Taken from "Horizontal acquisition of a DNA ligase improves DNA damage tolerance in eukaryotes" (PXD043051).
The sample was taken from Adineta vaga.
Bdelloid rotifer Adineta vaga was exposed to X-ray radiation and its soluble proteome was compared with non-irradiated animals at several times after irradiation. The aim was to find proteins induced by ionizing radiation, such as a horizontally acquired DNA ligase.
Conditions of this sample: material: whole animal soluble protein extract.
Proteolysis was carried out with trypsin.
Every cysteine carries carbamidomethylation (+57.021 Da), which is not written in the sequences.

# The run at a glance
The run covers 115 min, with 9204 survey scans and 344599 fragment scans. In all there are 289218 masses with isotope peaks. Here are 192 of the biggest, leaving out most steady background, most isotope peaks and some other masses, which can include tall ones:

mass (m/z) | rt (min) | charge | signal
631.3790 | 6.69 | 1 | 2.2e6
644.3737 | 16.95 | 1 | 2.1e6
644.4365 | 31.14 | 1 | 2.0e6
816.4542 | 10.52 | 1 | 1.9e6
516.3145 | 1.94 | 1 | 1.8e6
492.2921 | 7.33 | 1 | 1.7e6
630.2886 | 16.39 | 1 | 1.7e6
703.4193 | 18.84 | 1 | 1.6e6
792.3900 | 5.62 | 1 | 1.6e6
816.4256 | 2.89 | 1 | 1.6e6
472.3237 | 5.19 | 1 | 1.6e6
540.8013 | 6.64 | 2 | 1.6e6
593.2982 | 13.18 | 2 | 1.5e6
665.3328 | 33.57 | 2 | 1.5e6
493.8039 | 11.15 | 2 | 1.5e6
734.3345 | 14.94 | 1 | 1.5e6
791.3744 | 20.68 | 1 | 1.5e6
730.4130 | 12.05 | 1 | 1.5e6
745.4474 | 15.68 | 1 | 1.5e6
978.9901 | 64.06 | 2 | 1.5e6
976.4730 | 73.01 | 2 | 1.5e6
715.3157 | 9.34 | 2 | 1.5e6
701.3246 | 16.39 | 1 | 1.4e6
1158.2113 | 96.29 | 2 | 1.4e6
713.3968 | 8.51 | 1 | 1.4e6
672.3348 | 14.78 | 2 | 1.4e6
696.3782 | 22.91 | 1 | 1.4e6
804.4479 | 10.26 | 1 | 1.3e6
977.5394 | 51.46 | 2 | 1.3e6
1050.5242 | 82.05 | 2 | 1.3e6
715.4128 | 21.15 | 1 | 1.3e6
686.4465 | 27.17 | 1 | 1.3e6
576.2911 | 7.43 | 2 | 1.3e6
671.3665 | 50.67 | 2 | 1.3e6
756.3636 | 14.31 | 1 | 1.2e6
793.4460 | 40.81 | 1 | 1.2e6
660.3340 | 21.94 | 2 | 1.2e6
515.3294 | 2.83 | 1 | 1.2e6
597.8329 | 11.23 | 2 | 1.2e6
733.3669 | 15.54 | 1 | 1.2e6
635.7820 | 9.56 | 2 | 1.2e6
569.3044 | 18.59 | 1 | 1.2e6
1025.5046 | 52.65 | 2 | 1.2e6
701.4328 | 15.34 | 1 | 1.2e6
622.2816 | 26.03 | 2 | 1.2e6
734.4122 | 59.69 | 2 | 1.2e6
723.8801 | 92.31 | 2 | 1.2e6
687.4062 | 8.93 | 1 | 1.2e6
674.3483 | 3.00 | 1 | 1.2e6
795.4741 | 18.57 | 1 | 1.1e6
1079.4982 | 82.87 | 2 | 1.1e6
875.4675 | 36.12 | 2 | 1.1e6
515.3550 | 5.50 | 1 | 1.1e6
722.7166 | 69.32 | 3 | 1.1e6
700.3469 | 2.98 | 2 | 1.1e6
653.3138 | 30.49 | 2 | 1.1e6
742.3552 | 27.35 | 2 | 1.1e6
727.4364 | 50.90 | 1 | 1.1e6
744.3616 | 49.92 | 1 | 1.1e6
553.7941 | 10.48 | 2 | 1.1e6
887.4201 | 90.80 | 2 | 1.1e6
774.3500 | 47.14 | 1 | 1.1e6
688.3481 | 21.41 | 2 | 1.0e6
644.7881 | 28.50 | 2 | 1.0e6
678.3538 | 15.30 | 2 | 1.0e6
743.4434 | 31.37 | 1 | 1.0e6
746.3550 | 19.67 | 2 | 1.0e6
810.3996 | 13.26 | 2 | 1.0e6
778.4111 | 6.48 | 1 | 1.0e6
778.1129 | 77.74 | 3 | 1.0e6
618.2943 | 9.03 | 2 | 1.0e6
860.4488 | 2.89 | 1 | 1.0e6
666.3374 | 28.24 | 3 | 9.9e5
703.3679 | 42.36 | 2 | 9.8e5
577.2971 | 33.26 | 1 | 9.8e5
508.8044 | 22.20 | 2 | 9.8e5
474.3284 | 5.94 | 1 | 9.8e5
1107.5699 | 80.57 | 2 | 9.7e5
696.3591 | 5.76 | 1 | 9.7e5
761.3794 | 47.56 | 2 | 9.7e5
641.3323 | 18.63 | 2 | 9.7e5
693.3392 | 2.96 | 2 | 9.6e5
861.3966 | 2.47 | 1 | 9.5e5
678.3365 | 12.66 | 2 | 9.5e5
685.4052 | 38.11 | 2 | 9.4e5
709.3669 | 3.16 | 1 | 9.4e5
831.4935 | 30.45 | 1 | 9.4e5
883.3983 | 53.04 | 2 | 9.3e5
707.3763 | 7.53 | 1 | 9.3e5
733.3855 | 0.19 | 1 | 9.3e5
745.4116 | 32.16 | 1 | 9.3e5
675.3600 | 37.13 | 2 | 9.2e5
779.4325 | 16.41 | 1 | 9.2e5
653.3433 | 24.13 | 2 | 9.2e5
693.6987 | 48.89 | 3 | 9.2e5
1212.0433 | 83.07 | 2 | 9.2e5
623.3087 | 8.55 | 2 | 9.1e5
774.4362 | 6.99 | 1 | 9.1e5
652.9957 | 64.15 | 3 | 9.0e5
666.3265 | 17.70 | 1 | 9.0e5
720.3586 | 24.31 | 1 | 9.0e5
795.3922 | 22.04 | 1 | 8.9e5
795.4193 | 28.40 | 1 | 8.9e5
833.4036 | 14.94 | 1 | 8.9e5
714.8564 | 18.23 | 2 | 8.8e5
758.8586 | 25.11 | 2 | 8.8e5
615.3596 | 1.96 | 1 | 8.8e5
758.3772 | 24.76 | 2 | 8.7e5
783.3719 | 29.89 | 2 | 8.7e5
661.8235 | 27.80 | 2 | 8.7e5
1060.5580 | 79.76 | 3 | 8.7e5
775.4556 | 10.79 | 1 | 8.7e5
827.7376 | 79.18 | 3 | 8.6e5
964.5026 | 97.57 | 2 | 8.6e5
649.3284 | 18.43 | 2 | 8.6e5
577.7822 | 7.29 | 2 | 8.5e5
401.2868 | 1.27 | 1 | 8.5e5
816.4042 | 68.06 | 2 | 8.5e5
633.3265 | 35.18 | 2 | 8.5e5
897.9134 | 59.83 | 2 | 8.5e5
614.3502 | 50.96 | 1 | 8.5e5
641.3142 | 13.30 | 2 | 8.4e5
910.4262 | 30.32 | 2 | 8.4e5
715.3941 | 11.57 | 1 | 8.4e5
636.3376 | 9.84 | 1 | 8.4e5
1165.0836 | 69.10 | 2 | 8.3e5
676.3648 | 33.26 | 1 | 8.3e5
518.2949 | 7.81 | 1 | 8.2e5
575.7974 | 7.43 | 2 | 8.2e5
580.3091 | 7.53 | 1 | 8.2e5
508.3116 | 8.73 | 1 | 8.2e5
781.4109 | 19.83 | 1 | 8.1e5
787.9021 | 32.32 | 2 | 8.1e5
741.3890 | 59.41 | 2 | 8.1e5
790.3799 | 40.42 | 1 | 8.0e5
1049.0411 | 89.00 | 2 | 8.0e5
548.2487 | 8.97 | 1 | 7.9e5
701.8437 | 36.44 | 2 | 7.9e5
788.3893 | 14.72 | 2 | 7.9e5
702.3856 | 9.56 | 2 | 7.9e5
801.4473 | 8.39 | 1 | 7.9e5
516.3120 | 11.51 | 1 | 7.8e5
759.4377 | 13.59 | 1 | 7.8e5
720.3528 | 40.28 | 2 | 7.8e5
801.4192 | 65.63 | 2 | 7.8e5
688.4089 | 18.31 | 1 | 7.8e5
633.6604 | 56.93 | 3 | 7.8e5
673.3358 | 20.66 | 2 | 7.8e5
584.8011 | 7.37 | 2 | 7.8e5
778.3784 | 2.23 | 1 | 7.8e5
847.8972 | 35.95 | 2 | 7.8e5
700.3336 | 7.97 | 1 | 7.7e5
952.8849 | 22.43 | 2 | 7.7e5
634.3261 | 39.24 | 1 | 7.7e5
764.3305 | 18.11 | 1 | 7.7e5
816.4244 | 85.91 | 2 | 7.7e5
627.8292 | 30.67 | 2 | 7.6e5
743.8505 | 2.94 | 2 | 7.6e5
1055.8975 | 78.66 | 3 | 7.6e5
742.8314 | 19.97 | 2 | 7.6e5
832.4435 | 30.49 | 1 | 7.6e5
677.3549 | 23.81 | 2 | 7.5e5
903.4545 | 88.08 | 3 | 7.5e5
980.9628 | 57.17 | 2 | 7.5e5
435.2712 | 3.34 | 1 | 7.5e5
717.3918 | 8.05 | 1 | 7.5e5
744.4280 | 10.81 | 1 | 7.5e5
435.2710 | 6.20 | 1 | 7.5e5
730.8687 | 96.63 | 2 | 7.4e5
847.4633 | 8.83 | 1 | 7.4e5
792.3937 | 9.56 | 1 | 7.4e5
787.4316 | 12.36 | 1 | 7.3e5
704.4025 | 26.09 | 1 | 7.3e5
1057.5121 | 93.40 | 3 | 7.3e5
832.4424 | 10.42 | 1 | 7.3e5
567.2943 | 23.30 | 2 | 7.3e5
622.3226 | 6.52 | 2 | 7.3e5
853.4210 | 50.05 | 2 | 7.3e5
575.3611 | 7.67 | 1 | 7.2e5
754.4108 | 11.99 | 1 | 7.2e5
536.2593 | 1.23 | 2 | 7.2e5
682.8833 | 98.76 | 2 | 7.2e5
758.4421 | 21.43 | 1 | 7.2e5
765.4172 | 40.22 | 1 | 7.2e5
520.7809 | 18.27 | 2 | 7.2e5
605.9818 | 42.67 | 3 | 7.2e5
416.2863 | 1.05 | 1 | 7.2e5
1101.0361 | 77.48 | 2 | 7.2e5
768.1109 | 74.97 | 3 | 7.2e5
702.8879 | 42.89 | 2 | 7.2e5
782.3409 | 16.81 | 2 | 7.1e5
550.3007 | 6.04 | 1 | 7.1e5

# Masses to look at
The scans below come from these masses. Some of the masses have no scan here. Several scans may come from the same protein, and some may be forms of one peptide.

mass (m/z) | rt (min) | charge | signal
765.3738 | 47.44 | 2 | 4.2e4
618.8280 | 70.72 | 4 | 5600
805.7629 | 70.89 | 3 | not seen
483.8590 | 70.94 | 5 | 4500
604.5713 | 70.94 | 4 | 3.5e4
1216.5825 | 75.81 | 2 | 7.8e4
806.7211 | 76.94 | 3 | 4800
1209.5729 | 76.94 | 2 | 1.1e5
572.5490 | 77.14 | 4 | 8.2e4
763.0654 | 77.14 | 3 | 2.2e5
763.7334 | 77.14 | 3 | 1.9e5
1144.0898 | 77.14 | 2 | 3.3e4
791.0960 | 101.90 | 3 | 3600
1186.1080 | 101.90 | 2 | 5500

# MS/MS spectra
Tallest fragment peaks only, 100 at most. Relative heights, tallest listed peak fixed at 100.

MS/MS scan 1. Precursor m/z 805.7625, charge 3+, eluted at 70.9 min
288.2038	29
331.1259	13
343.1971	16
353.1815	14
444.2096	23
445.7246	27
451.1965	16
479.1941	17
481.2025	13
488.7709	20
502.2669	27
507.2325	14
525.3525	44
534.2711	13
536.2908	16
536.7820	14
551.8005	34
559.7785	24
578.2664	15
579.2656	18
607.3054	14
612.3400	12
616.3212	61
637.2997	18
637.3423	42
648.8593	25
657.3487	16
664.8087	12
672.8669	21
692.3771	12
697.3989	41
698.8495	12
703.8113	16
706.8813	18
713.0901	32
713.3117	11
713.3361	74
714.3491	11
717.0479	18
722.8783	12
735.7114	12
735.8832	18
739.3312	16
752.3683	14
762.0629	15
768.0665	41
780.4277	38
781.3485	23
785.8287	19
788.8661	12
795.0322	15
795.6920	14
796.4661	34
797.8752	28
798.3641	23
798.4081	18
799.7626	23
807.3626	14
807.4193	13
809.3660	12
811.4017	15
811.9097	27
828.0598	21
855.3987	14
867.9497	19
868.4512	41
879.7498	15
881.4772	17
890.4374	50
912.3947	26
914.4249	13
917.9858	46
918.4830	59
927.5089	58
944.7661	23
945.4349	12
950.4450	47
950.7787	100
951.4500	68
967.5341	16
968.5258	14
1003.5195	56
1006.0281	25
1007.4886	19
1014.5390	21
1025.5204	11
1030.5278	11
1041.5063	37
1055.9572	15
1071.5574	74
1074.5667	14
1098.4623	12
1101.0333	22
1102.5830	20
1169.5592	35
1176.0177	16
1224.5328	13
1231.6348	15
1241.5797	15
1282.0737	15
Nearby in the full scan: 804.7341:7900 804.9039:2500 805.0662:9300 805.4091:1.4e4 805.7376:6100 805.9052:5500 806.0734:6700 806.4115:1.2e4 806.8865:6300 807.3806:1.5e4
Marked peaks: 525.3525 = y4 | 697.3989 = y6 +GN[+0.9840] | 796.4661 = y7 +V | 927.5089 = y8 +M | 1014.5390 = y9 +S | 1071.5574 = y10 +G | 536.2908 = y10²⁺ | 657.3487 = y12²⁺ +EL | 706.8813 = y13²⁺ +V | 1006.0281 = y19²⁺ | 1074.5667 = y20²⁺ +H | 768.0665 = y22³⁺ +PG | 534.2711 = b5 | 890.4374 = b9 | 445.7246 = b9²⁺ | 1003.5195 = b10 +I | 502.2669 = b10²⁺ | 1102.5830 = b11 +V | 551.8005 = b11²⁺ | 1231.6348 = b12 +E | 616.3212 = b12²⁺ | 672.8669 = b13²⁺ +L | 607.3054 = b12-H2O²⁺ | 692.3771 = b14-H2O²⁺ | 735.8832 = b15-H2O²⁺ | 799.7626 = p-H2O³⁺
Call: IPGHEGIGEIVELGSMVGN[+0.9840]HLKK 0.98
From: alcohol dehydrogenase (XAT740_LOCUS4740, A0A813V0K2, Adineta ricciae)

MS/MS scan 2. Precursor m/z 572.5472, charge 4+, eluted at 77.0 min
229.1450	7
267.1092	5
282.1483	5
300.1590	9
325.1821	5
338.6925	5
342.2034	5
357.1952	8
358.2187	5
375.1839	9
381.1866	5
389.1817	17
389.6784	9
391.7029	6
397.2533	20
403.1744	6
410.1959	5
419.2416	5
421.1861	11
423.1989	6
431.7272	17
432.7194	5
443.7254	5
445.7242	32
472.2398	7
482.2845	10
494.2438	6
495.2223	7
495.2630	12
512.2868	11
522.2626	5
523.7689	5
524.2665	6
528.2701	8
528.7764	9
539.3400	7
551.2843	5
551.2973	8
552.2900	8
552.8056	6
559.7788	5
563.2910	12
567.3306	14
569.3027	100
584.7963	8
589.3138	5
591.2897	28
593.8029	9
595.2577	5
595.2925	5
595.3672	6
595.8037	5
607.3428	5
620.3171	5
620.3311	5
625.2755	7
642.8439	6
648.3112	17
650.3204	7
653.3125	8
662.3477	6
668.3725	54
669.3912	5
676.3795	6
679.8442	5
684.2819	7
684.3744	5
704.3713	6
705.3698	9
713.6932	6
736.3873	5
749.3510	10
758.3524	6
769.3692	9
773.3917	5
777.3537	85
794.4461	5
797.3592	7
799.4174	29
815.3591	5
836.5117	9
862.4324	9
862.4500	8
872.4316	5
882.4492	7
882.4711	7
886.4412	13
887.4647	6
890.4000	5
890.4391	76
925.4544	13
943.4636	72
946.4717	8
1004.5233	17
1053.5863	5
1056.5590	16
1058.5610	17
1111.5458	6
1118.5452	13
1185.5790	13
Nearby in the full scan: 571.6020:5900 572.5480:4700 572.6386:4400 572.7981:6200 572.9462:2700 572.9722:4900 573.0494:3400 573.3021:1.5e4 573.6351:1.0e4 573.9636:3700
Compared with scan 1, the neutral mass is about 128.11 Da lighter. Recurring here: scan 1's b9 and b9²⁺. Moved by the same mass: that scan's y4 to 397.2533 (y3 here), y6 to 569.3027 (y5 here), y7 to 668.3725 (y6 here), y8 to 799.4174 (y7 here), y9 to 886.4412 (y8 here).
Marked peaks: 397.2533 = y3 +HLK | 512.2868 = y4 +N[+0.9840] | 569.3027 = y5 +G | 668.3725 = y6 +V | 799.4174 = y7 +M | 886.4412 = y8 +S | 443.7254 = y8²⁺ | 943.4636 = y9 +G | 472.2398 = y9²⁺ | 1056.5590 = y10 +L | 528.7764 = y10²⁺ | 1185.5790 = y11 +E | 642.8439 = y12²⁺ +V | 591.2897 = b6 | 704.3713 = b7 +I | 890.4391 = b9 +GE | 445.7242 = b9²⁺ | 495.2630 = y4-NH3 | 391.7029 = y7-NH3²⁺ | 925.4544 = y9-H2O | 584.7963 = y11-NH3²⁺ | 872.4316 = b9-H2O | 563.2910 = a6 | 676.3795 = a7 | 267.1092 = int. HE | 342.2034 = int. EIV | 421.1861 = int. PGHE | 423.1989 = int. GN[+0.9840]HL
Call: IPGHEGIGEIVELGSMVGN[+0.9840]HLK 0.98
From: alcohol dehydrogenase (XAT740_LOCUS4740, A0A813V0K2, Adineta ricciae)

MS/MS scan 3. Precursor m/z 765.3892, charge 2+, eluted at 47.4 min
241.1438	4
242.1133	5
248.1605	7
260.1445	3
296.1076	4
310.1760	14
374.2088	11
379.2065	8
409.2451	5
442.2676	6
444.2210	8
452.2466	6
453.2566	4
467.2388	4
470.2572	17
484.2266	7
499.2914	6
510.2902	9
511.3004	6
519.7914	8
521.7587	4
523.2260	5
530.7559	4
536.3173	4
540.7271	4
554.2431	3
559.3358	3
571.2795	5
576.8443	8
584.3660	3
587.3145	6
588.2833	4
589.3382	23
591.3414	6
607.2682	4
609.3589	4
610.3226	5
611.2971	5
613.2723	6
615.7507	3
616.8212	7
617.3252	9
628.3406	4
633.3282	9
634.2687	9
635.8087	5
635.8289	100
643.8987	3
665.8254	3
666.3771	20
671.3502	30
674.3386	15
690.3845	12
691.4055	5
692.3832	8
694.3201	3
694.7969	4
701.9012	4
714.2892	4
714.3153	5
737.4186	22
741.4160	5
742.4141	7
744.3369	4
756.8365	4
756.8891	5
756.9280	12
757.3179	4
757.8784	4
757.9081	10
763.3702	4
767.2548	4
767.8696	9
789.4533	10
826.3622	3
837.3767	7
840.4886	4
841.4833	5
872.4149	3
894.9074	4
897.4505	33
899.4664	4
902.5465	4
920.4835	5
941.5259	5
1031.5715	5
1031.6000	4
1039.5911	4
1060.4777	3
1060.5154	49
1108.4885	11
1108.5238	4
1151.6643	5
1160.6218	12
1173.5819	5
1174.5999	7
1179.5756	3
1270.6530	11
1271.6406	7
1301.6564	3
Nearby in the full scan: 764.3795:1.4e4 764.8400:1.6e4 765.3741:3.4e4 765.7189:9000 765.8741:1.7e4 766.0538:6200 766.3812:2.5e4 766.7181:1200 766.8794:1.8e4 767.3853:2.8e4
Marked peaks: 310.1760 = y2 +YK | 409.2451 = y3 +V | 510.2902 = y4 +T | 609.3589 = y5 +V | 666.3771 = y6 +G | 737.4186 = y7 +A | 897.4505 = y8 +C | 1060.5154 = y9 +Y | 530.7559 = y9²⁺ | 1173.5819 = y10 +L | 1270.6530 = y11 +P | 635.8289 = y11²⁺ | 671.3502 = y12²⁺ +A | 470.2572 = b5 | 633.3282 = b6 +Y | 591.3414 = y5-H2O | 521.7587 = y9-H2O²⁺ | 242.1133 = b3-H2O | 452.2466 = b5-H2O | 442.2676 = a5 | 374.2088 = int. PLY
Call: TSAPLYCAGVTVYK 0.99
From: a variant or close relative of alcohol dehydrogenase (XAT740_LOCUS4740, A0A813V0K2, Adineta ricciae)

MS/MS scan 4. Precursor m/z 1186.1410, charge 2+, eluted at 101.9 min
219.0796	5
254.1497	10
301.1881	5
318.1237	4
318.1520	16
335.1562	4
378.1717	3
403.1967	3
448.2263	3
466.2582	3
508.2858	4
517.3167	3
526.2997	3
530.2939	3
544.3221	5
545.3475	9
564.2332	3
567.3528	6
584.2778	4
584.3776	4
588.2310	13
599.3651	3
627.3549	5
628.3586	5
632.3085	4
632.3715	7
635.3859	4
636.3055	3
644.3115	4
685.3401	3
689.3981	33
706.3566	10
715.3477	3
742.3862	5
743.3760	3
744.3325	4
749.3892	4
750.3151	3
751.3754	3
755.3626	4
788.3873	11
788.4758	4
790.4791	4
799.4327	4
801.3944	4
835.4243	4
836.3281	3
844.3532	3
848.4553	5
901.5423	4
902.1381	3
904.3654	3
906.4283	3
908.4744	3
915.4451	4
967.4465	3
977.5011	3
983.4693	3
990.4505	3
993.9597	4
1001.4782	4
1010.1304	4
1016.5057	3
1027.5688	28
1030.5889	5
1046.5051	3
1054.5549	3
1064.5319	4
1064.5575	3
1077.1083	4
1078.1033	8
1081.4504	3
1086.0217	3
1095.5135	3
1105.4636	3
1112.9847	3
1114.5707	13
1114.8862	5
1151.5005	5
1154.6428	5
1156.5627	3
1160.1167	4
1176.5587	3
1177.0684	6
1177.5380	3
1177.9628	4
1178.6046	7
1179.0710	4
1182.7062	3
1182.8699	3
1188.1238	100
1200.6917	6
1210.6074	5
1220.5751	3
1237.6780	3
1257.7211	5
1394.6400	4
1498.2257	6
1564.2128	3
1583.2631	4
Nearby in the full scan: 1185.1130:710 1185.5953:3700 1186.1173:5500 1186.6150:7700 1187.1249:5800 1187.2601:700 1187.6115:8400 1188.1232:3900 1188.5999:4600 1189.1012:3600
Marked peaks: 545.3475 = y5 | 632.3715 = y6 +S | 689.3981 = y7 +G | 788.4758 = y8 +V | 901.5423 = y9 +L | 1030.5889 = y10 +E | 1200.6917 = y12 +GI | 1257.7211 = y13 +G | 1027.5688 = y20²⁺ | 1077.1083 = y21²⁺ +V | 219.0796 = b2 +M[+15.9949]A | 318.1520 = b3 +V | 627.3549 = b6 +PIV | 742.3862 = b7 +D | 1001.4782 = b9 +CV | 1114.5707 = b10 +L | 1182.7062 = y12-H2O | 254.1497 = b3-CH4SO | 983.4693 = b9-H2O | 1210.6074 = b12-H2O
Call: M[+15.9949]AVPIVDCVLGGIELVGSIVGTR 0.75; or MSVPIVDCVLGGIELVGSIVGTR 0.15
From: alcohol dehydrogenase (XAT740_LOCUS4740, A0A813V0K2, Adineta ricciae), if the peptide is right
Looks chimeric with: DFPYLLVEESIIYDEQLQR (2+), giving 544.3221 = y4 | 636.3055 = b5 | 749.3892 = b6 | 788.3873 = y6 | 848.4553 = b7 | 977.5011 = b8

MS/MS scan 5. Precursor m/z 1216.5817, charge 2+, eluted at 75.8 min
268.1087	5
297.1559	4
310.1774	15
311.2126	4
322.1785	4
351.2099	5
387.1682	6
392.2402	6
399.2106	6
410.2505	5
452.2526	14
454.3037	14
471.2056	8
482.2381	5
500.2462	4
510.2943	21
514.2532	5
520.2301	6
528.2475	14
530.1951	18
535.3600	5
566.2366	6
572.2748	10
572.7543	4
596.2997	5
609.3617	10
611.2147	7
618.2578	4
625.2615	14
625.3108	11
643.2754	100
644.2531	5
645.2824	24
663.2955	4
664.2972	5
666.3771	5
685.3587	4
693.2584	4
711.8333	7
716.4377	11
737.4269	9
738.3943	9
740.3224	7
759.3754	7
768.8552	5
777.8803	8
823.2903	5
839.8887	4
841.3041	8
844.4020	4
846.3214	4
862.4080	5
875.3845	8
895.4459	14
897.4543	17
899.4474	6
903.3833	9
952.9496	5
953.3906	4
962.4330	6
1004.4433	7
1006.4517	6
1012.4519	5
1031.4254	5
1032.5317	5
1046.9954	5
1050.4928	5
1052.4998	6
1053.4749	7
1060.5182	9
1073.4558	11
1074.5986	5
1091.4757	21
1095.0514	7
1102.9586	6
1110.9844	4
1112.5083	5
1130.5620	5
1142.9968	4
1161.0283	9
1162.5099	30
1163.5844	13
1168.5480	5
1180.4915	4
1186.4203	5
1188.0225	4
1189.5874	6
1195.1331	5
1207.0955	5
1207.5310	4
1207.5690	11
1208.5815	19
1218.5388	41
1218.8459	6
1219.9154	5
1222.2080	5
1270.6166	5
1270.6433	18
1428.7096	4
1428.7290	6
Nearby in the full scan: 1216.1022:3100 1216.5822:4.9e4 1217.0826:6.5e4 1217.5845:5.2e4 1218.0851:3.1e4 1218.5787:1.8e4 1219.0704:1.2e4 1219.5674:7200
Compared with scan 3, this peptide measures about 902.38 Da heavier. The peaks in common include that scan's y2, y4, y5, y6, y7, y8, y9 and y11.
Marked peaks: 310.1774 = y2 +YK | 510.2943 = y4 +TV | 609.3617 = y5 +V | 666.3771 = y6 +G | 737.4269 = y7 +A | 897.4543 = y8 +C | 1060.5182 = y9 +Y | 1270.6433 = y11 +PL | 1428.7096 = y13 +SA | 895.4459 = y16²⁺ +PYT | 952.9496 = y17²⁺ +D | 1046.9954 = y19²⁺ +GM | 528.2475 = b5 | 643.2754 = b6 +D | 740.3224 = b7 +P | 903.3833 = b8 +Y | 1004.4433 = b9 +T | 1091.4757 = b10 +S | 1162.5099 = b11 +A | 322.1785 = b3-H2O | 625.2615 = b6-H2O | 1073.4558 = b10-H2O | 1207.5690 = p-H2O²⁺ | 530.1951 = int. PEGMD
Call: LPEGMDPYTSAPLYCAGVTVYK 0.95
From: a variant or close relative of alcohol dehydrogenase (XAT740_LOCUS4740, A0A813V0K2, Adineta ricciae)

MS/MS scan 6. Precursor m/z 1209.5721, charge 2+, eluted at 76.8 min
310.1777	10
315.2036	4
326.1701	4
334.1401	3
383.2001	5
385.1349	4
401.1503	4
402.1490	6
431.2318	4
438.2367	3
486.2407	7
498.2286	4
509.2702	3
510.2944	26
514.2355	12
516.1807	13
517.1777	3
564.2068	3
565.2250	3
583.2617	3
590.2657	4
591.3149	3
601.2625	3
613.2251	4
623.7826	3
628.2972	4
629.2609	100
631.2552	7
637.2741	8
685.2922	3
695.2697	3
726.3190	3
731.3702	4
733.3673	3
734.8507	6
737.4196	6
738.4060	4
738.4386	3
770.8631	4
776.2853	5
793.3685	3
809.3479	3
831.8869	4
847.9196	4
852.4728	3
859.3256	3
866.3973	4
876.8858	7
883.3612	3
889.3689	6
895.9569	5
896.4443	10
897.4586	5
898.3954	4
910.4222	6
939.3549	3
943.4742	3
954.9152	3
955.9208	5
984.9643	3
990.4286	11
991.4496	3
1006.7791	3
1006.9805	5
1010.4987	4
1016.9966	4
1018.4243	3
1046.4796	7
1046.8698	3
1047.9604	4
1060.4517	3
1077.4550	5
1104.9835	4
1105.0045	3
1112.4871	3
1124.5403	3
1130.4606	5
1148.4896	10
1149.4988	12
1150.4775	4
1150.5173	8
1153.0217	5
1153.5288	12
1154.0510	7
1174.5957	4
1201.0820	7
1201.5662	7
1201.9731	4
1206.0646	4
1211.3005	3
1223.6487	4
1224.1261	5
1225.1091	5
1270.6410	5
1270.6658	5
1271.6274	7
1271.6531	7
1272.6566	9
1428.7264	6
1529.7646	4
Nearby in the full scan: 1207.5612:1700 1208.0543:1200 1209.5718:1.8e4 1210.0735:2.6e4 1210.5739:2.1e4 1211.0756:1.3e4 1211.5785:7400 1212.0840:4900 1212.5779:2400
Relative to scan 3, this peptide measures about 888.37 Da heavier. Shared peaks include that scan's y2, y4, y7, y8 and y11.
Marked peaks: 310.1777 = y2 +YK | 510.2944 = y4 +TV | 737.4196 = y7 +AGV | 897.4586 = y8 +C | 1270.6410 = y11 +PLY | 1428.7264 = y13 +SA | 1529.7646 = y14 +T | 1153.0217 = y21²⁺ | 326.1701 = b3 +LPD | 383.2001 = b4 +G | 514.2355 = b5 +M | 629.2609 = b6 +D | 726.3190 = b7 +P | 889.3689 = b8 +Y | 990.4286 = b9 +T | 1077.4550 = b10 +S | 1148.4896 = b11 +A | 1130.4606 = b11-H2O | 486.2407 = a5 | 601.2625 = a6 | 1201.0820 = p-NH3²⁺ | 401.1503 = int. PDGM | 516.1807 = int. PDGMD | 613.2251 = int. PDGMDP | 1149.4988 = b11 isotope | 1153.5288 = y21²⁺ isotope | 1271.6531 = y11 isotope | 1272.6566 = y11 2nd isotope
Call: LPDGMDPYTSAPLYCAGVTVYK 0.99
From: a variant or close relative of alcohol dehydrogenase (XAT740_LOCUS4740, A0A813V0K2, Adineta ricciae)

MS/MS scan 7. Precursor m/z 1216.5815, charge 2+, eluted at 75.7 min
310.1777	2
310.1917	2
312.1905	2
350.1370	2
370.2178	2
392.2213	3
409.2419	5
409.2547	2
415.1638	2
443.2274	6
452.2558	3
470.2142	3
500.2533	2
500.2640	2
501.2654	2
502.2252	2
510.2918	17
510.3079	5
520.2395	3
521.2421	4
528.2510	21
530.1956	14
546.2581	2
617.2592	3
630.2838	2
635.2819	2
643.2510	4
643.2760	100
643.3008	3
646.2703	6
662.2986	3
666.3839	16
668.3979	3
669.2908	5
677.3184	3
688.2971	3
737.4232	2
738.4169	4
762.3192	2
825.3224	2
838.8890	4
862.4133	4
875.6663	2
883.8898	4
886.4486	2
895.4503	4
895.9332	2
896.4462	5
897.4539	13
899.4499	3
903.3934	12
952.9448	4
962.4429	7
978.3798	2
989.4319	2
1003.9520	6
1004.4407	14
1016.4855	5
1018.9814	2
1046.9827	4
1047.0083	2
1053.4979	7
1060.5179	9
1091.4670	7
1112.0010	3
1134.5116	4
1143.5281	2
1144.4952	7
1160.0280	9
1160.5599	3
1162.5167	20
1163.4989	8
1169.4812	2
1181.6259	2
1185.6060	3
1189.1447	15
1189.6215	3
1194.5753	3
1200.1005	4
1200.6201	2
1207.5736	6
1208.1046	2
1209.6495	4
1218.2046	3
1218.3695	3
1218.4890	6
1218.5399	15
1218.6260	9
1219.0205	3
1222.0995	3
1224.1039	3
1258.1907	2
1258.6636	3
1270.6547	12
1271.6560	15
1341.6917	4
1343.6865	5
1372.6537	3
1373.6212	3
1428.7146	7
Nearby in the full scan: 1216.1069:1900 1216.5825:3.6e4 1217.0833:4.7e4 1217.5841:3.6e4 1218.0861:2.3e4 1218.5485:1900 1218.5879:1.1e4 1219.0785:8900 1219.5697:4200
Same precursor as scan 5 and at about the same time. The peaks in common include scan 5's y7, y8, y9, y11, y13, y16²⁺, y17²⁺ and y19²⁺.
Marked peaks: 310.1777 = y2 +YK | 409.2419 = y3 +V | 510.2918 = y4 +T | 666.3839 = y6 +GV | 737.4232 = y7 +A | 897.4539 = y8 +C | 1060.5179 = y9 +Y | 1270.6547 = y11 +PL | 1341.6917 = y12 +A | 1428.7146 = y13 +S | 895.4503 = y16²⁺ +PYT | 952.9448 = y17²⁺ +D | 1046.9827 = y19²⁺ +GM | 1160.0280 = y21²⁺ +PE | 528.2510 = b5 | 643.2760 = b6 +D | 903.3934 = b8 +PY | 1004.4407 = b9 +T | 1091.4670 = b10 +S | 1162.5167 = b11 +A | 1372.6537 = b13 +PL | 392.2213 = y3-NH3 | 886.4486 = y16-H2O²⁺ | 1144.4952 = b11-H2O | 312.1905 = a3 | 500.2533 = a5 | 1134.5116 = a11 | 1207.5736 = p-H2O²⁺ | 415.1638 = int. PEGM | 520.2395 = int. PYTSA | 530.1956 = int. PEGMD | 662.2986 = int. PLYCAG | 1271.6560 = y11 isotope
Call: LPEGMDPYTSAPLYCAGVTVYK 0.99
From: a variant or close relative of alcohol dehydrogenase (XAT740_LOCUS4740, A0A813V0K2, Adineta ricciae)

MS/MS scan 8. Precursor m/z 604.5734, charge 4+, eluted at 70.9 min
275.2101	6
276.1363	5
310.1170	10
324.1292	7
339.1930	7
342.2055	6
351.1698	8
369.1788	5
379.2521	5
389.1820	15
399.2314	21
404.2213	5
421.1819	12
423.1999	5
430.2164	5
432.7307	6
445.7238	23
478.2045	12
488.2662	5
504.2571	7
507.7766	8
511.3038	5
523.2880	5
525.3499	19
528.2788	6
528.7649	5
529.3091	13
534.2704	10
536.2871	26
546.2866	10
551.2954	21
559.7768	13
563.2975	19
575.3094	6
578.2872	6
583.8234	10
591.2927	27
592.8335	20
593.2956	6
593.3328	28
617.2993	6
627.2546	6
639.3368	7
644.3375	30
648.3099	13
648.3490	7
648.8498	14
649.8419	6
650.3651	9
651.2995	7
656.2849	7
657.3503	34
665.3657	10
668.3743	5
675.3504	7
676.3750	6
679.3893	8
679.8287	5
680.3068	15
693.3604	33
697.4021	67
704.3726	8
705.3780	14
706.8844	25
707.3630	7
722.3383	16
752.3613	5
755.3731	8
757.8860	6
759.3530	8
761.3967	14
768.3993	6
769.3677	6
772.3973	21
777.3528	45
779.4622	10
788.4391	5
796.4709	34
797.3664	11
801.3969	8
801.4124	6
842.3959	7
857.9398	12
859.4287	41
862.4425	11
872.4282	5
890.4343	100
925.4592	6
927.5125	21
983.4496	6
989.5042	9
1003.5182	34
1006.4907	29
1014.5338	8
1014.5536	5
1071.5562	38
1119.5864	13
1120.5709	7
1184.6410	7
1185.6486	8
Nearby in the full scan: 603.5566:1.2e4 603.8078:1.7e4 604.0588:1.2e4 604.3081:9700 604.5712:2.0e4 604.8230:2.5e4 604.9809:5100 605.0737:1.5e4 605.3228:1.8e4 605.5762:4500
Same neutral mass as scan 1, in a different charge state and at about the same time. Shared peaks include scan 1's y6, y7, y8, y9, y10, y10²⁺, y12²⁺ and y13²⁺.
Marked peaks: 275.2101 = y2 +KK | 525.3499 = y4 +HL | 697.4021 = y6 +GN[+0.9840] | 796.4709 = y7 +V | 927.5125 = y8 +M | 1014.5338 = y9 +S | 507.7766 = y9²⁺ | 1071.5562 = y10 +G | 536.2871 = y10²⁺ | 1184.6410 = y11 +L | 592.8335 = y11²⁺ | 657.3503 = y12²⁺ +E | 706.8844 = y13²⁺ +V | 534.2704 = b5 | 591.2927 = b6 +G | 704.3726 = b7 +I | 761.3967 = b8 +G | 890.4343 = b9 +E | 445.7238 = b9²⁺ | 1003.5182 = b10 +I | 583.8234 = y11-H2O²⁺ | 648.3490 = y12-H2O²⁺ | 872.4282 = b9-H2O | 801.3969 = b16-H2O²⁺ | 563.2975 = a6 | 862.4425 = a9 | 310.1170 = int. GN[+0.9840]H | 324.1292 = int. GHE | 342.2055 = int. EIV | 421.1819 = int. PGHE | 423.1999 = int. GN[+0.9840]HL | 478.2045 = int. PGHEG | 593.3328 = y11²⁺ isotope | 1185.6486 = y11 isotope
Call: IPGHEGIGEIVELGSMVGN[+0.9840]HLKK 0.98
From: alcohol dehydrogenase (XAT740_LOCUS4740, A0A813V0K2, Adineta ricciae)

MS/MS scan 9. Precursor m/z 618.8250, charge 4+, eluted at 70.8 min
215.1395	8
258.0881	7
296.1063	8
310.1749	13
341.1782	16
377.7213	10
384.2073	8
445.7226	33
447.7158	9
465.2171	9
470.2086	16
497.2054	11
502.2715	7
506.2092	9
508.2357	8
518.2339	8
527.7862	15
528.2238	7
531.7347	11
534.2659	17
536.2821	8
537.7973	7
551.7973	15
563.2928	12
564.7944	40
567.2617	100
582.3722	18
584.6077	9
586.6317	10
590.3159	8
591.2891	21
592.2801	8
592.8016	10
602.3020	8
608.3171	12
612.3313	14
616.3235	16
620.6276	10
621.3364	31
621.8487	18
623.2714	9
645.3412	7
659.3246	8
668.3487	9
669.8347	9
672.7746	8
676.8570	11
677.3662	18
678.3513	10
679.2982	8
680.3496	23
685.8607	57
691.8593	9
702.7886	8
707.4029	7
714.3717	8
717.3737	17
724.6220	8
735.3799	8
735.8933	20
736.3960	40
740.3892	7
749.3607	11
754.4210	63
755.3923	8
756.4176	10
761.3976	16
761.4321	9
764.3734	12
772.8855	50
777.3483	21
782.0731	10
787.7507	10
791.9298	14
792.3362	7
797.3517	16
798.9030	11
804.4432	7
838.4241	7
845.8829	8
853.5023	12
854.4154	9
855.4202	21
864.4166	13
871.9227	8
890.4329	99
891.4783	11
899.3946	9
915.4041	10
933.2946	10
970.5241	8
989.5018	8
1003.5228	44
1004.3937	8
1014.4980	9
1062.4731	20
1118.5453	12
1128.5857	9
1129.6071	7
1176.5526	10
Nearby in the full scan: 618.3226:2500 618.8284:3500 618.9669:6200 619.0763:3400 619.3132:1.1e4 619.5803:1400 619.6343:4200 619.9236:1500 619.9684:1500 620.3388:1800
Marked peaks: 754.4210 = y6 | 377.7213 = y6²⁺ | 853.5023 = y7 +V | 536.2821 = y9²⁺ +SM | 1128.5857 = y10 +G | 564.7944 = y10²⁺ | 621.3364 = y11²⁺ +L | 685.8607 = y12²⁺ +E | 735.3799 = y13²⁺ +V | 791.9298 = y14²⁺ +I | 590.3159 = y16³⁺ +GE | 534.2659 = b5 | 591.2891 = b6 +G | 761.3976 = b8 +IG | 890.4329 = b9 +E | 445.7226 = b9²⁺ | 1003.5228 = b10 +I | 502.2715 = b10²⁺ | 551.7973 = b11²⁺ +V | 616.3235 = b12²⁺ +E | 736.3960 = y6-H2O | 612.3313 = y11-H2O²⁺ | 676.8570 = y12-H2O²⁺ | 735.8933 = b15-H2O²⁺ | 563.2928 = a6
Call: IPGHEGIGEIVELGSMVSNHLKK[+27.9949] 0.35; or IPGHEGIGEIVELGSMVS[+27.9949]NHLKK 0.35; or IPGHEGIGEIVELGSMVSNHLK[+27.9949]K 0.20
From: a variant or close relative of alcohol dehydrogenase (XAT740_LOCUS4740, A0A813V0K2, Adineta ricciae)

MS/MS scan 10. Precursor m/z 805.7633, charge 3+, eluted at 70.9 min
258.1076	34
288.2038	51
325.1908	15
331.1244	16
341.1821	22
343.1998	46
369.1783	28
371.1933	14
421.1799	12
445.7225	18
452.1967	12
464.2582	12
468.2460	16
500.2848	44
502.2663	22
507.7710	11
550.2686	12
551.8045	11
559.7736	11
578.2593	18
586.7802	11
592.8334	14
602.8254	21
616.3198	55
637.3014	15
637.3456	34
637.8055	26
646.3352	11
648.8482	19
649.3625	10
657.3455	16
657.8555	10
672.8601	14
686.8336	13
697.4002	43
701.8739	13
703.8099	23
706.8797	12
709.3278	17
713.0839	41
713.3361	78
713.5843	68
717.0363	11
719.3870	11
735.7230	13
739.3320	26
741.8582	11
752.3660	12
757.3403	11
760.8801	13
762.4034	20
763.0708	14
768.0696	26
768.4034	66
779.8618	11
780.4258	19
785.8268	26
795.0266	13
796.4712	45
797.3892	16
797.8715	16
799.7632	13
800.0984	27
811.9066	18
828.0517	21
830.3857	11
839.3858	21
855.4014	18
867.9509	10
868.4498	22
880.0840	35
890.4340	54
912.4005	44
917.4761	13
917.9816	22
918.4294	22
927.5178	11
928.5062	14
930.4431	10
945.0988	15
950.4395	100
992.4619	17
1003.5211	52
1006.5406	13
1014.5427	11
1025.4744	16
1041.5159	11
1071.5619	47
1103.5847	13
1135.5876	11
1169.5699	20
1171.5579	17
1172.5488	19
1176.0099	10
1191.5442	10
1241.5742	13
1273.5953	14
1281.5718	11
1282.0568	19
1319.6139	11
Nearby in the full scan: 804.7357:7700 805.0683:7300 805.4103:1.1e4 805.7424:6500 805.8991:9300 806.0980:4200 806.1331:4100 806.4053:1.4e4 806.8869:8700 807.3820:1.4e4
Same precursor as scan 1 and at about the same time. Recurring here: scan 1's y6, y7, y8, y9, y10, y12²⁺, y13²⁺ and y22³⁺.
Marked peaks: 697.4002 = y6 | 796.4712 = y7 +V | 927.5178 = y8 +M | 464.2582 = y8²⁺ | 1014.5427 = y9 +S | 507.7710 = y9²⁺ | 1071.5619 = y10 +G | 592.8334 = y11²⁺ +L | 657.3455 = y12²⁺ +E | 706.8797 = y13²⁺ +V | 768.0696 = y22³⁺ | 890.4340 = b9 | 445.7225 = b9²⁺ | 1003.5211 = b10 +I | 502.2663 = b10²⁺ | 551.8045 = b11²⁺ +V | 616.3198 = b12²⁺ +E | 672.8601 = b13²⁺ +L | 799.7632 = p-H2O³⁺ | 800.0984 = p-NH3³⁺ | 768.4034 = y22³⁺ isotope
Call: IPGHEGIGEIVELGSMVGN[+0.9840]HLKK 0.75
From: alcohol dehydrogenase (XAT740_LOCUS4740, A0A813V0K2, Adineta ricciae), if the peptide is right

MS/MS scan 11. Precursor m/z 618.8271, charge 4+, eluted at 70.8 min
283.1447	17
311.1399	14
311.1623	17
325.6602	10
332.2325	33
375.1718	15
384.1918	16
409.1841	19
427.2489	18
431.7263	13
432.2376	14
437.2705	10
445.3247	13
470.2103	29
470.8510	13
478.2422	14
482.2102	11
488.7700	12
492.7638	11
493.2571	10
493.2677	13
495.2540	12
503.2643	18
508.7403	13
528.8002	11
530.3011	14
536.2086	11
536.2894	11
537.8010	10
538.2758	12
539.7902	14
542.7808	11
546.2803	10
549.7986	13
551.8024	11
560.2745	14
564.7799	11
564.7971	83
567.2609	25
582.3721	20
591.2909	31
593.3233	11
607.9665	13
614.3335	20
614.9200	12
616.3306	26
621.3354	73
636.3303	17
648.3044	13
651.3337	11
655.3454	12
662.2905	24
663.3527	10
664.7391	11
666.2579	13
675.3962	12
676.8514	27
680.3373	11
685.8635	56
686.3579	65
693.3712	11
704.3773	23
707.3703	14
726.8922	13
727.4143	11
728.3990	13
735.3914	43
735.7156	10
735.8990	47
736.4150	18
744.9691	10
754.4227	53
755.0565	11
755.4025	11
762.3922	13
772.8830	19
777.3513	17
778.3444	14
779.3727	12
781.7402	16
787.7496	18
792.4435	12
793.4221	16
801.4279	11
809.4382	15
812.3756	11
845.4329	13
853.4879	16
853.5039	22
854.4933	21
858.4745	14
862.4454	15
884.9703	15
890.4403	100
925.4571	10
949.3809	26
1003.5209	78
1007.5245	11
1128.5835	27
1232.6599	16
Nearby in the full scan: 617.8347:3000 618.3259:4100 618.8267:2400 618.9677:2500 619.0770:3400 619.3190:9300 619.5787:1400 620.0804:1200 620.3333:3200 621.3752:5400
Marked peaks: 754.4227 = y6 | 853.4879 = y7 +V | 427.2489 = y7²⁺ | 492.7638 = y8²⁺ +M | 536.2894 = y9²⁺ +S | 1128.5835 = y10 +G | 564.7971 = y10²⁺ | 621.3354 = y11²⁺ +L | 685.8635 = y12²⁺ +E | 735.3914 = y13²⁺ +V | 884.9703 = y16²⁺ +GEI | 735.7156 = y20³⁺ | 591.2909 = b6 | 704.3773 = b7 +I | 890.4403 = b9 +GE | 1003.5209 = b10 +I | 551.8024 = b11²⁺ +V | 616.3306 = b12²⁺ +E | 736.4150 = y6-H2O | 676.8514 = y12-H2O²⁺ | 726.8922 = y13-NH3²⁺ | 686.3579 = b7-H2O | 493.2571 = b10-H2O²⁺ | 862.4454 = a9 | 614.3335 = p-H2O⁴⁺ | 375.1718 = int. GSMV | 493.2677 = y8²⁺ isotope | 735.8990 = y13²⁺ isotope
Call: IPGHEGIGEIVELGSMVS[+27.9949]NHLKK 0.40; or IPGHEGIGEIVELGSMVSNHLKK[+27.9949] 0.35; or IPGHEGIGEIVELGSMVSNHLK[+27.9949]K 0.15
From: a variant or close relative of alcohol dehydrogenase (XAT740_LOCUS4740, A0A813V0K2, Adineta ricciae)

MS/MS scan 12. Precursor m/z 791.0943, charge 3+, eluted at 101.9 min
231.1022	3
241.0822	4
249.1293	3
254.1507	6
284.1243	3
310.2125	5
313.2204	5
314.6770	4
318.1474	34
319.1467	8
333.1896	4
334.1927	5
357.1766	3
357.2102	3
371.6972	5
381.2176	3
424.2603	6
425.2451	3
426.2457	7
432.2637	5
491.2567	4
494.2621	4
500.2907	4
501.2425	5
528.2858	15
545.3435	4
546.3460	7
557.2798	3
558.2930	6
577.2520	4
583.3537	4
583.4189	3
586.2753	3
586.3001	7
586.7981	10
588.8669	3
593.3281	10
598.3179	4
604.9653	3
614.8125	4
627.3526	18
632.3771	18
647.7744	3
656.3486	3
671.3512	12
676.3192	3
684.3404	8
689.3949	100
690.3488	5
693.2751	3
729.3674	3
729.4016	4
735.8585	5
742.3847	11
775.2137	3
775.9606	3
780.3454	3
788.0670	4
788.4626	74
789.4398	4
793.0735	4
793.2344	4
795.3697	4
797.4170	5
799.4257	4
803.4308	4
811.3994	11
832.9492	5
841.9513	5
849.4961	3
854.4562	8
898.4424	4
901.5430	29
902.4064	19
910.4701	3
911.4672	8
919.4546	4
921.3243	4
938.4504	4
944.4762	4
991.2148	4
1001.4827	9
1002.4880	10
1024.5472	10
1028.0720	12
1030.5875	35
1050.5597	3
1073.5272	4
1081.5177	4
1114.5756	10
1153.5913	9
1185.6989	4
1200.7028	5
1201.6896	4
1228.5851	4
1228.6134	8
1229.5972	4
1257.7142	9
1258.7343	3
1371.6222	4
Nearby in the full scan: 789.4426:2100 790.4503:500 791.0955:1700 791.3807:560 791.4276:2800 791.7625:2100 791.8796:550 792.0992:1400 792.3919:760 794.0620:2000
Marked peaks: 333.1896 = y3 +GTR | 432.2637 = y4 +V | 545.3435 = y5 +I | 632.3771 = y6 +S | 689.3949 = y7 +G | 788.4626 = y8 +V | 901.5430 = y9 +L | 1030.5875 = y10 +E | 1200.7028 = y12 +GI | 1257.7142 = y13 +G | 318.1474 = b3 +M[+15.9949]AV | 528.2858 = b5 +PI | 627.3526 = b6 +V | 742.3847 = b7 +D | 902.4064 = b8 +C | 1001.4827 = b9 +V | 1114.5756 = b10 +L | 1228.6134 = b12 +GG | 254.1507 = b3-CH4SO | 1153.5913 = b11-H2O | 500.2907 = a5 | 310.2125 = int. VPI | 357.1766 = int. GGIE | 684.3404 = int. PIVDCV | 1002.4880 = b9 isotope
Call: M[+15.9949]AVPIVDCVLGGIELVGSIVGTR 0.75; or MSVPIVDCVLGGIELVGSIVGTR 0.15
From: alcohol dehydrogenase (XAT740_LOCUS4740, A0A813V0K2, Adineta ricciae), if the peptide is right

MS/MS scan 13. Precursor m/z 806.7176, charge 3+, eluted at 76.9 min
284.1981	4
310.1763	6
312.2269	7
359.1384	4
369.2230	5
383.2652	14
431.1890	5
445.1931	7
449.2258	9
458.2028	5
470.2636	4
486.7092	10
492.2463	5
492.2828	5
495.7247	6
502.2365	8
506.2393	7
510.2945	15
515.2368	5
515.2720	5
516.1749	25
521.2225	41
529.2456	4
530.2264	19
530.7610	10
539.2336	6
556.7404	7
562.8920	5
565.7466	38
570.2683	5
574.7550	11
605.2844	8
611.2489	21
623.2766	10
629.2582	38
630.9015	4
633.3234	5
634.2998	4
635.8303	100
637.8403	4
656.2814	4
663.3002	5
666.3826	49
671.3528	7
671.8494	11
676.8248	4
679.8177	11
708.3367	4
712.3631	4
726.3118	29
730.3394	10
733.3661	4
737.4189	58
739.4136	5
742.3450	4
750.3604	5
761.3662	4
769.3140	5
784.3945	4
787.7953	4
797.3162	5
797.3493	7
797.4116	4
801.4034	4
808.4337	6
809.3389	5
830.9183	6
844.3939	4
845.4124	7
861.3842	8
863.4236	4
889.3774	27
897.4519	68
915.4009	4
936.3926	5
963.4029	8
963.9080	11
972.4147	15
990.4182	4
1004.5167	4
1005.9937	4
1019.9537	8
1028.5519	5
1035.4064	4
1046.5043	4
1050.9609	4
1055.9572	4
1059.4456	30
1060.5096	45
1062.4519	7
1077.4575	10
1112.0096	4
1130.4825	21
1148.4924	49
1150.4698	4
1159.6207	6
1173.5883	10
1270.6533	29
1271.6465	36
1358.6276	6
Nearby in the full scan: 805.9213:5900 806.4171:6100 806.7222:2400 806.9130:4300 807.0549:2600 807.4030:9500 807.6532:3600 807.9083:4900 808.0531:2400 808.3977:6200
The same neutral mass as scan 6, at another charge and at about the same time. The peaks in common include that scan's b9, b10, b11, y2, y4, y7, y8 and y11.
Marked peaks: 310.1763 = y2 +YK | 510.2945 = y4 +TV | 666.3826 = y6 +GV | 737.4189 = y7 +A | 897.4519 = y8 +C | 449.2258 = y8²⁺ | 1060.5096 = y9 +Y | 530.7610 = y9²⁺ | 1173.5883 = y10 +L | 1270.6533 = y11 +P | 635.8303 = y11²⁺ | 671.3528 = y12²⁺ +A | 629.2582 = b6 | 726.3118 = b7 +P | 889.3774 = b8 +Y | 990.4182 = b9 +T | 1077.4575 = b10 +S | 1148.4924 = b11 +A | 1358.6276 = b13 +PL | 492.2828 = y4-H2O | 611.2489 = b6-H2O | 972.4147 = b9-H2O | 1059.4456 = b10-H2O | 1130.4825 = b11-H2O | 861.3842 = a8 | 516.1749 = int. PDGMD | 671.8494 = y12²⁺ isotope | 1271.6465 = y11 isotope
Call: LPDGMDPYTSAPLYCAGVTVYK 0.95
From: a variant or close relative of alcohol dehydrogenase (XAT740_LOCUS4740, A0A813V0K2, Adineta ricciae)

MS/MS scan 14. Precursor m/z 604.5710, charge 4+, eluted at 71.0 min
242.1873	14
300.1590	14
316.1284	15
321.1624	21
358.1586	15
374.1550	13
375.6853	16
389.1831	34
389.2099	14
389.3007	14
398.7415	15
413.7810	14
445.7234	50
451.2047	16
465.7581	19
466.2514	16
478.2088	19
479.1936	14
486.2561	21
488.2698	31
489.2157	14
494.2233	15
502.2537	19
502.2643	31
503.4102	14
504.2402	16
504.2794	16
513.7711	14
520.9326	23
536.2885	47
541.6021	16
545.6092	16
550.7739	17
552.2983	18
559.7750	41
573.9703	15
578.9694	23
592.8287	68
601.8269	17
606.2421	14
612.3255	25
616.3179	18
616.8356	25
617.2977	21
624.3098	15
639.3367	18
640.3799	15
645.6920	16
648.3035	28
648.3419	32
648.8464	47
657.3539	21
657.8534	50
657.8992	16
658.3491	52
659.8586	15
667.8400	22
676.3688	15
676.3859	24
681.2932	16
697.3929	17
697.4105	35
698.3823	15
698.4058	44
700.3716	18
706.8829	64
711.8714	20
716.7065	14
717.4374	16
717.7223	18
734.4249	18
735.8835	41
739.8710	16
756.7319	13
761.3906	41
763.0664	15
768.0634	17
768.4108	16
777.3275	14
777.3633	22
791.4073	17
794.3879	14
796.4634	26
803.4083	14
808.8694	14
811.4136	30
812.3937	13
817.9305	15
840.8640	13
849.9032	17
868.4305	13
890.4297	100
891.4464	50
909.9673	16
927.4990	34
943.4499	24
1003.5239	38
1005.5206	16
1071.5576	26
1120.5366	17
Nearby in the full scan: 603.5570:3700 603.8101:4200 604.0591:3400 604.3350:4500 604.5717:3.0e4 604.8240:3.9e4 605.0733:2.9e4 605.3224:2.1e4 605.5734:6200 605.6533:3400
Same precursor as scan 8 and at about the same time. The peaks in common include that scan's y6, y7, y8, y10, y10²⁺, y11²⁺, y12²⁺ and y13²⁺.
Marked peaks: 640.3799 = y5 | 697.3929 = y6 +G | 796.4634 = y7 +V | 398.7415 = y7²⁺ | 927.4990 = y8 +M | 1071.5576 = y10 +GS | 536.2885 = y10²⁺ | 592.8287 = y11²⁺ +L | 657.3539 = y12²⁺ +E | 706.8829 = y13²⁺ +V | 552.2983 = y15³⁺ +EI | 716.7065 = y20³⁺ | 768.0634 = y22³⁺ +PG | 761.3906 = b8 | 890.4297 = b9 +E | 445.7234 = b9²⁺ | 1003.5239 = b10 +I | 502.2643 = b10²⁺ | 616.3179 = b12²⁺ +VE | 648.3419 = y12-H2O²⁺ | 648.8464 = y12-NH3²⁺ | 698.3823 = y13-NH3²⁺ | 735.8835 = b15-H2O²⁺ | 389.1831 = int. LGSM
Call: IPGHEGIGEIVELGSMVGN[+0.9840]HLKK 0.75
From: alcohol dehydrogenase (XAT740_LOCUS4740, A0A813V0K2, Adineta ricciae), if the peptide is right

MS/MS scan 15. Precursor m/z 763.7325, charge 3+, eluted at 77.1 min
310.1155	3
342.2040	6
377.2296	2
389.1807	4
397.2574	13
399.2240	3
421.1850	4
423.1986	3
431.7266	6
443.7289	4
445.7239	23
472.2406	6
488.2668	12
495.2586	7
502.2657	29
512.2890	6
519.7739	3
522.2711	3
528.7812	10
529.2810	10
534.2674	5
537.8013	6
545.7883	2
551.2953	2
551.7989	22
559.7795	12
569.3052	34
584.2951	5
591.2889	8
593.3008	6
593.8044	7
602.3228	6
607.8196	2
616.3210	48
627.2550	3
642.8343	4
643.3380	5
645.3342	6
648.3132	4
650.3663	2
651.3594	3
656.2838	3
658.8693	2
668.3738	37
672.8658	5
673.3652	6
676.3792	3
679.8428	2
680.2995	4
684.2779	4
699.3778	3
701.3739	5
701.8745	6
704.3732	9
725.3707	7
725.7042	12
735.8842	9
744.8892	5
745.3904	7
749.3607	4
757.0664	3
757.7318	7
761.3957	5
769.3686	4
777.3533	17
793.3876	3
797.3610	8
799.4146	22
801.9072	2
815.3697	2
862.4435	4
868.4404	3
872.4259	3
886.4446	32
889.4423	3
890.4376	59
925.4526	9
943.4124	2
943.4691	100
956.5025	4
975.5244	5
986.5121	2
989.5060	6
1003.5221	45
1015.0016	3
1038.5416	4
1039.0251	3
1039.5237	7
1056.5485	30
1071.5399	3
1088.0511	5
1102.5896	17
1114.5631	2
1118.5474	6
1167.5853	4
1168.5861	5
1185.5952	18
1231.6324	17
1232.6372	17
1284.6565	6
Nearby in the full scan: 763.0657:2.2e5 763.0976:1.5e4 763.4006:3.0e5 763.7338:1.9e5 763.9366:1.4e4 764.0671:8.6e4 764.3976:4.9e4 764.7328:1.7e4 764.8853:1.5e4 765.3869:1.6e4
Marked peaks: 397.2574 = y3 +HLK | 512.2890 = y4 +N[+0.9840] | 569.3052 = y5 +G | 668.3738 = y6 +V | 799.4146 = y7 +M | 886.4446 = y8 +S | 443.7289 = y8²⁺ | 943.4691 = y9 +G | 472.2406 = y9²⁺ | 1056.5485 = y10 +L | 528.7812 = y10²⁺ | 1185.5952 = y11 +E | 593.3008 = y11²⁺ | 1284.6565 = y12 +V | 642.8343 = y12²⁺ | 699.3778 = y13²⁺ +I | 1039.0251 = y20²⁺ | 725.3707 = y21³⁺ +P | 534.2674 = b5 | 591.2889 = b6 +G | 704.3732 = b7 +I | 761.3957 = b8 +G | 890.4376 = b9 +E | 445.7239 = b9²⁺ | 1003.5221 = b10 +I | 502.2657 = b10²⁺ | 1102.5896 = b11 +V | 551.7989 = b11²⁺ | 1231.6324 = b12 +E | 616.3210 = b12²⁺ | 672.8658 = b13²⁺ +L | 701.3739 = b14²⁺ +G | 744.8892 = b15²⁺ +S | 495.2586 = y4-NH3 | 868.4404 = y8-H2O | 925.4526 = y9-H2O | 1038.5416 = y10-H2O | 1039.5237 = y10-NH3 | 519.7739 = y10-H2O²⁺ | 1167.5853 = y11-H2O | 584.2951 = y11-H2O²⁺ | 872.4259 = b9-H2O | 735.8842 = b15-H2O²⁺ | 676.3792 = a7 | 862.4435 = a9 | 975.5244 = a10 | 757.0664 = p-H2O³⁺ | 310.1155 = int. GN[+0.9840]H | 342.2040 = int. EIV | 399.2240 = int. GEIV | 421.1850 = int. PGHE | 423.1986 = int. GN[+0.9840]HL | 529.2810 = y10²⁺ isotope | 593.8044 = y11²⁺ isotope | 643.3380 = y12²⁺ isotope | 673.3652 = b13²⁺ isotope | 701.8745 = b14²⁺ isotope | 725.7042 = y21³⁺ isotope | 745.3904 = b15²⁺ isotope | 1168.5861 = y11-H2O isotope | 1232.6372 = b12 isotope
Call: IPGHEGIGEIVELGSMVGN[+0.9840]HLK at M+2 0.90
From: alcohol dehydrogenase (XAT740_LOCUS4740, A0A813V0K2, Adineta ricciae)

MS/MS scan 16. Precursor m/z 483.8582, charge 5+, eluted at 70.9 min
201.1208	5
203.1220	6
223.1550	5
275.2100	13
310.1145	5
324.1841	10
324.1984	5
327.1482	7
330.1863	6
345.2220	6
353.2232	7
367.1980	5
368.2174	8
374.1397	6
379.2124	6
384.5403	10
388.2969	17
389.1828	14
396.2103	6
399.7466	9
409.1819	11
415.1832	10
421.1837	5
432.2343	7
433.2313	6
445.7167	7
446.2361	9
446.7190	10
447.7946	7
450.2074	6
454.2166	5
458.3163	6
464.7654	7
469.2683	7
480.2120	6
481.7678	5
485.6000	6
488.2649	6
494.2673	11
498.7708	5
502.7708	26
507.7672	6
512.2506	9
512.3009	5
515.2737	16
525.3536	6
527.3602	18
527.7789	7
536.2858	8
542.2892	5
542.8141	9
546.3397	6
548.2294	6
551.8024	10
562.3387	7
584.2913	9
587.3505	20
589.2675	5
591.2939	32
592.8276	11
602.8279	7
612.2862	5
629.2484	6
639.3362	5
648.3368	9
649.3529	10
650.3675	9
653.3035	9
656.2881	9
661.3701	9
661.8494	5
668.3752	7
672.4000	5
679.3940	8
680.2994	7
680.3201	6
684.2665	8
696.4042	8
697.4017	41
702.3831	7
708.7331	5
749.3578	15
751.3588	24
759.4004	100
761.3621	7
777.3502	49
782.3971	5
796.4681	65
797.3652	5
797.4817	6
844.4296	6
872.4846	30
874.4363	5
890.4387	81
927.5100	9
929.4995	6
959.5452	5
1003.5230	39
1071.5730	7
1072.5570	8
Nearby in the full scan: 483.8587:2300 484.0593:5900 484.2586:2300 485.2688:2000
The same neutral mass as scan 8, at another charge and at about the same time. The peaks in common include that scan's y4, y6, y7, y8, y9²⁺, y10, y10²⁺ and y11²⁺.
Marked peaks: 275.2100 = y2 +KK | 388.2969 = y3 +L | 525.3536 = y4 +H | 697.4017 = y6 +GN[+0.9840] | 796.4681 = y7 +V | 927.5100 = y8 +M | 507.7672 = y9²⁺ +S | 1071.5730 = y10 +G | 536.2858 = y10²⁺ | 592.8276 = y11²⁺ +L | 591.2939 = b6 | 890.4387 = b9 +IGE | 445.7167 = b9²⁺ | 1003.5230 = b10 +I | 551.8024 = b11²⁺ +V | 498.7708 = y9-H2O²⁺ | 527.7789 = y10-NH3²⁺ | 648.3368 = y12-H2O²⁺ | 310.1145 = int. GN[+0.9840]H | 409.1819 = int. VGN[+0.9840]H | 421.1837 = int. PGHE
Call: IPGHEGIGEIVELGSMVGN[+0.9840]HLKK 0.98
From: alcohol dehydrogenase (XAT740_LOCUS4740, A0A813V0K2, Adineta ricciae)

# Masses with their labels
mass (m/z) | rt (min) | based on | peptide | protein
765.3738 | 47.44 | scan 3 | TSAPLYCAGVTVYK | a variant or close relative of alcohol dehydrogenase (A0A813V0K2)
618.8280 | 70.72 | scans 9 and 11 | IPGHEGIGEIVELGSMVS[+27.9949]NHLKK (site uncertain) | a variant or close relative of alcohol dehydrogenase (A0A813V0K2)
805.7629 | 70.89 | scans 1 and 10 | IPGHEGIGEIVELGSMVGN[+0.9840]HLKK | alcohol dehydrogenase (A0A813V0K2)
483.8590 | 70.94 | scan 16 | IPGHEGIGEIVELGSMVGN[+0.9840]HLKK | alcohol dehydrogenase (A0A813V0K2)
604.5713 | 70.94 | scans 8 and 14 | IPGHEGIGEIVELGSMVGN[+0.9840]HLKK | alcohol dehydrogenase (A0A813V0K2)
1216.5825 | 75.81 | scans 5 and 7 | LPEGMDPYTSAPLYCAGVTVYK | a variant or close relative of alcohol dehydrogenase (A0A813V0K2)
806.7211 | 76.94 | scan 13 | LPDGMDPYTSAPLYCAGVTVYK | a variant or close relative of alcohol dehydrogenase (A0A813V0K2)
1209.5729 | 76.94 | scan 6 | LPDGMDPYTSAPLYCAGVTVYK | a variant or close relative of alcohol dehydrogenase (A0A813V0K2)
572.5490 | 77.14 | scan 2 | IPGHEGIGEIVELGSMVGN[+0.9840]HLK | alcohol dehydrogenase (A0A813V0K2)
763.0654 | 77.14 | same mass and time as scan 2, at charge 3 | IPGHEGIGEIVELGSMVGN[+0.9840]HLK | alcohol dehydrogenase (A0A813V0K2)
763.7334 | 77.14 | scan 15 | IPGHEGIGEIVELGSMVGN[+0.9840]HLK at M+2 | alcohol dehydrogenase (A0A813V0K2)
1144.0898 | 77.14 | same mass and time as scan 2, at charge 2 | IPGHEGIGEIVELGSMVGN[+0.9840]HLK | alcohol dehydrogenase (A0A813V0K2)
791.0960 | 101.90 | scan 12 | M[+15.9949]AVPIVDCVLGGIELVGSIVGTR (uncertain) | alcohol dehydrogenase (A0A813V0K2), if the peptide is right
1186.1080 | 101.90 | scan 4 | M[+15.9949]AVPIVDCVLGGIELVGSIVGTR (uncertain) | alcohol dehydrogenase (A0A813V0K2), if the peptide is right

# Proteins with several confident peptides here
- Scans 1, 2, 3, 5, 6, 7, 8, 9, 11, 13, 15 and 16: 6 peptides of alcohol dehydrogenase (XAT740_LOCUS4740, A0A813V0K2, Adineta ricciae) or of its close relatives. Scans 4, 10, 12 and 14 may belong here too.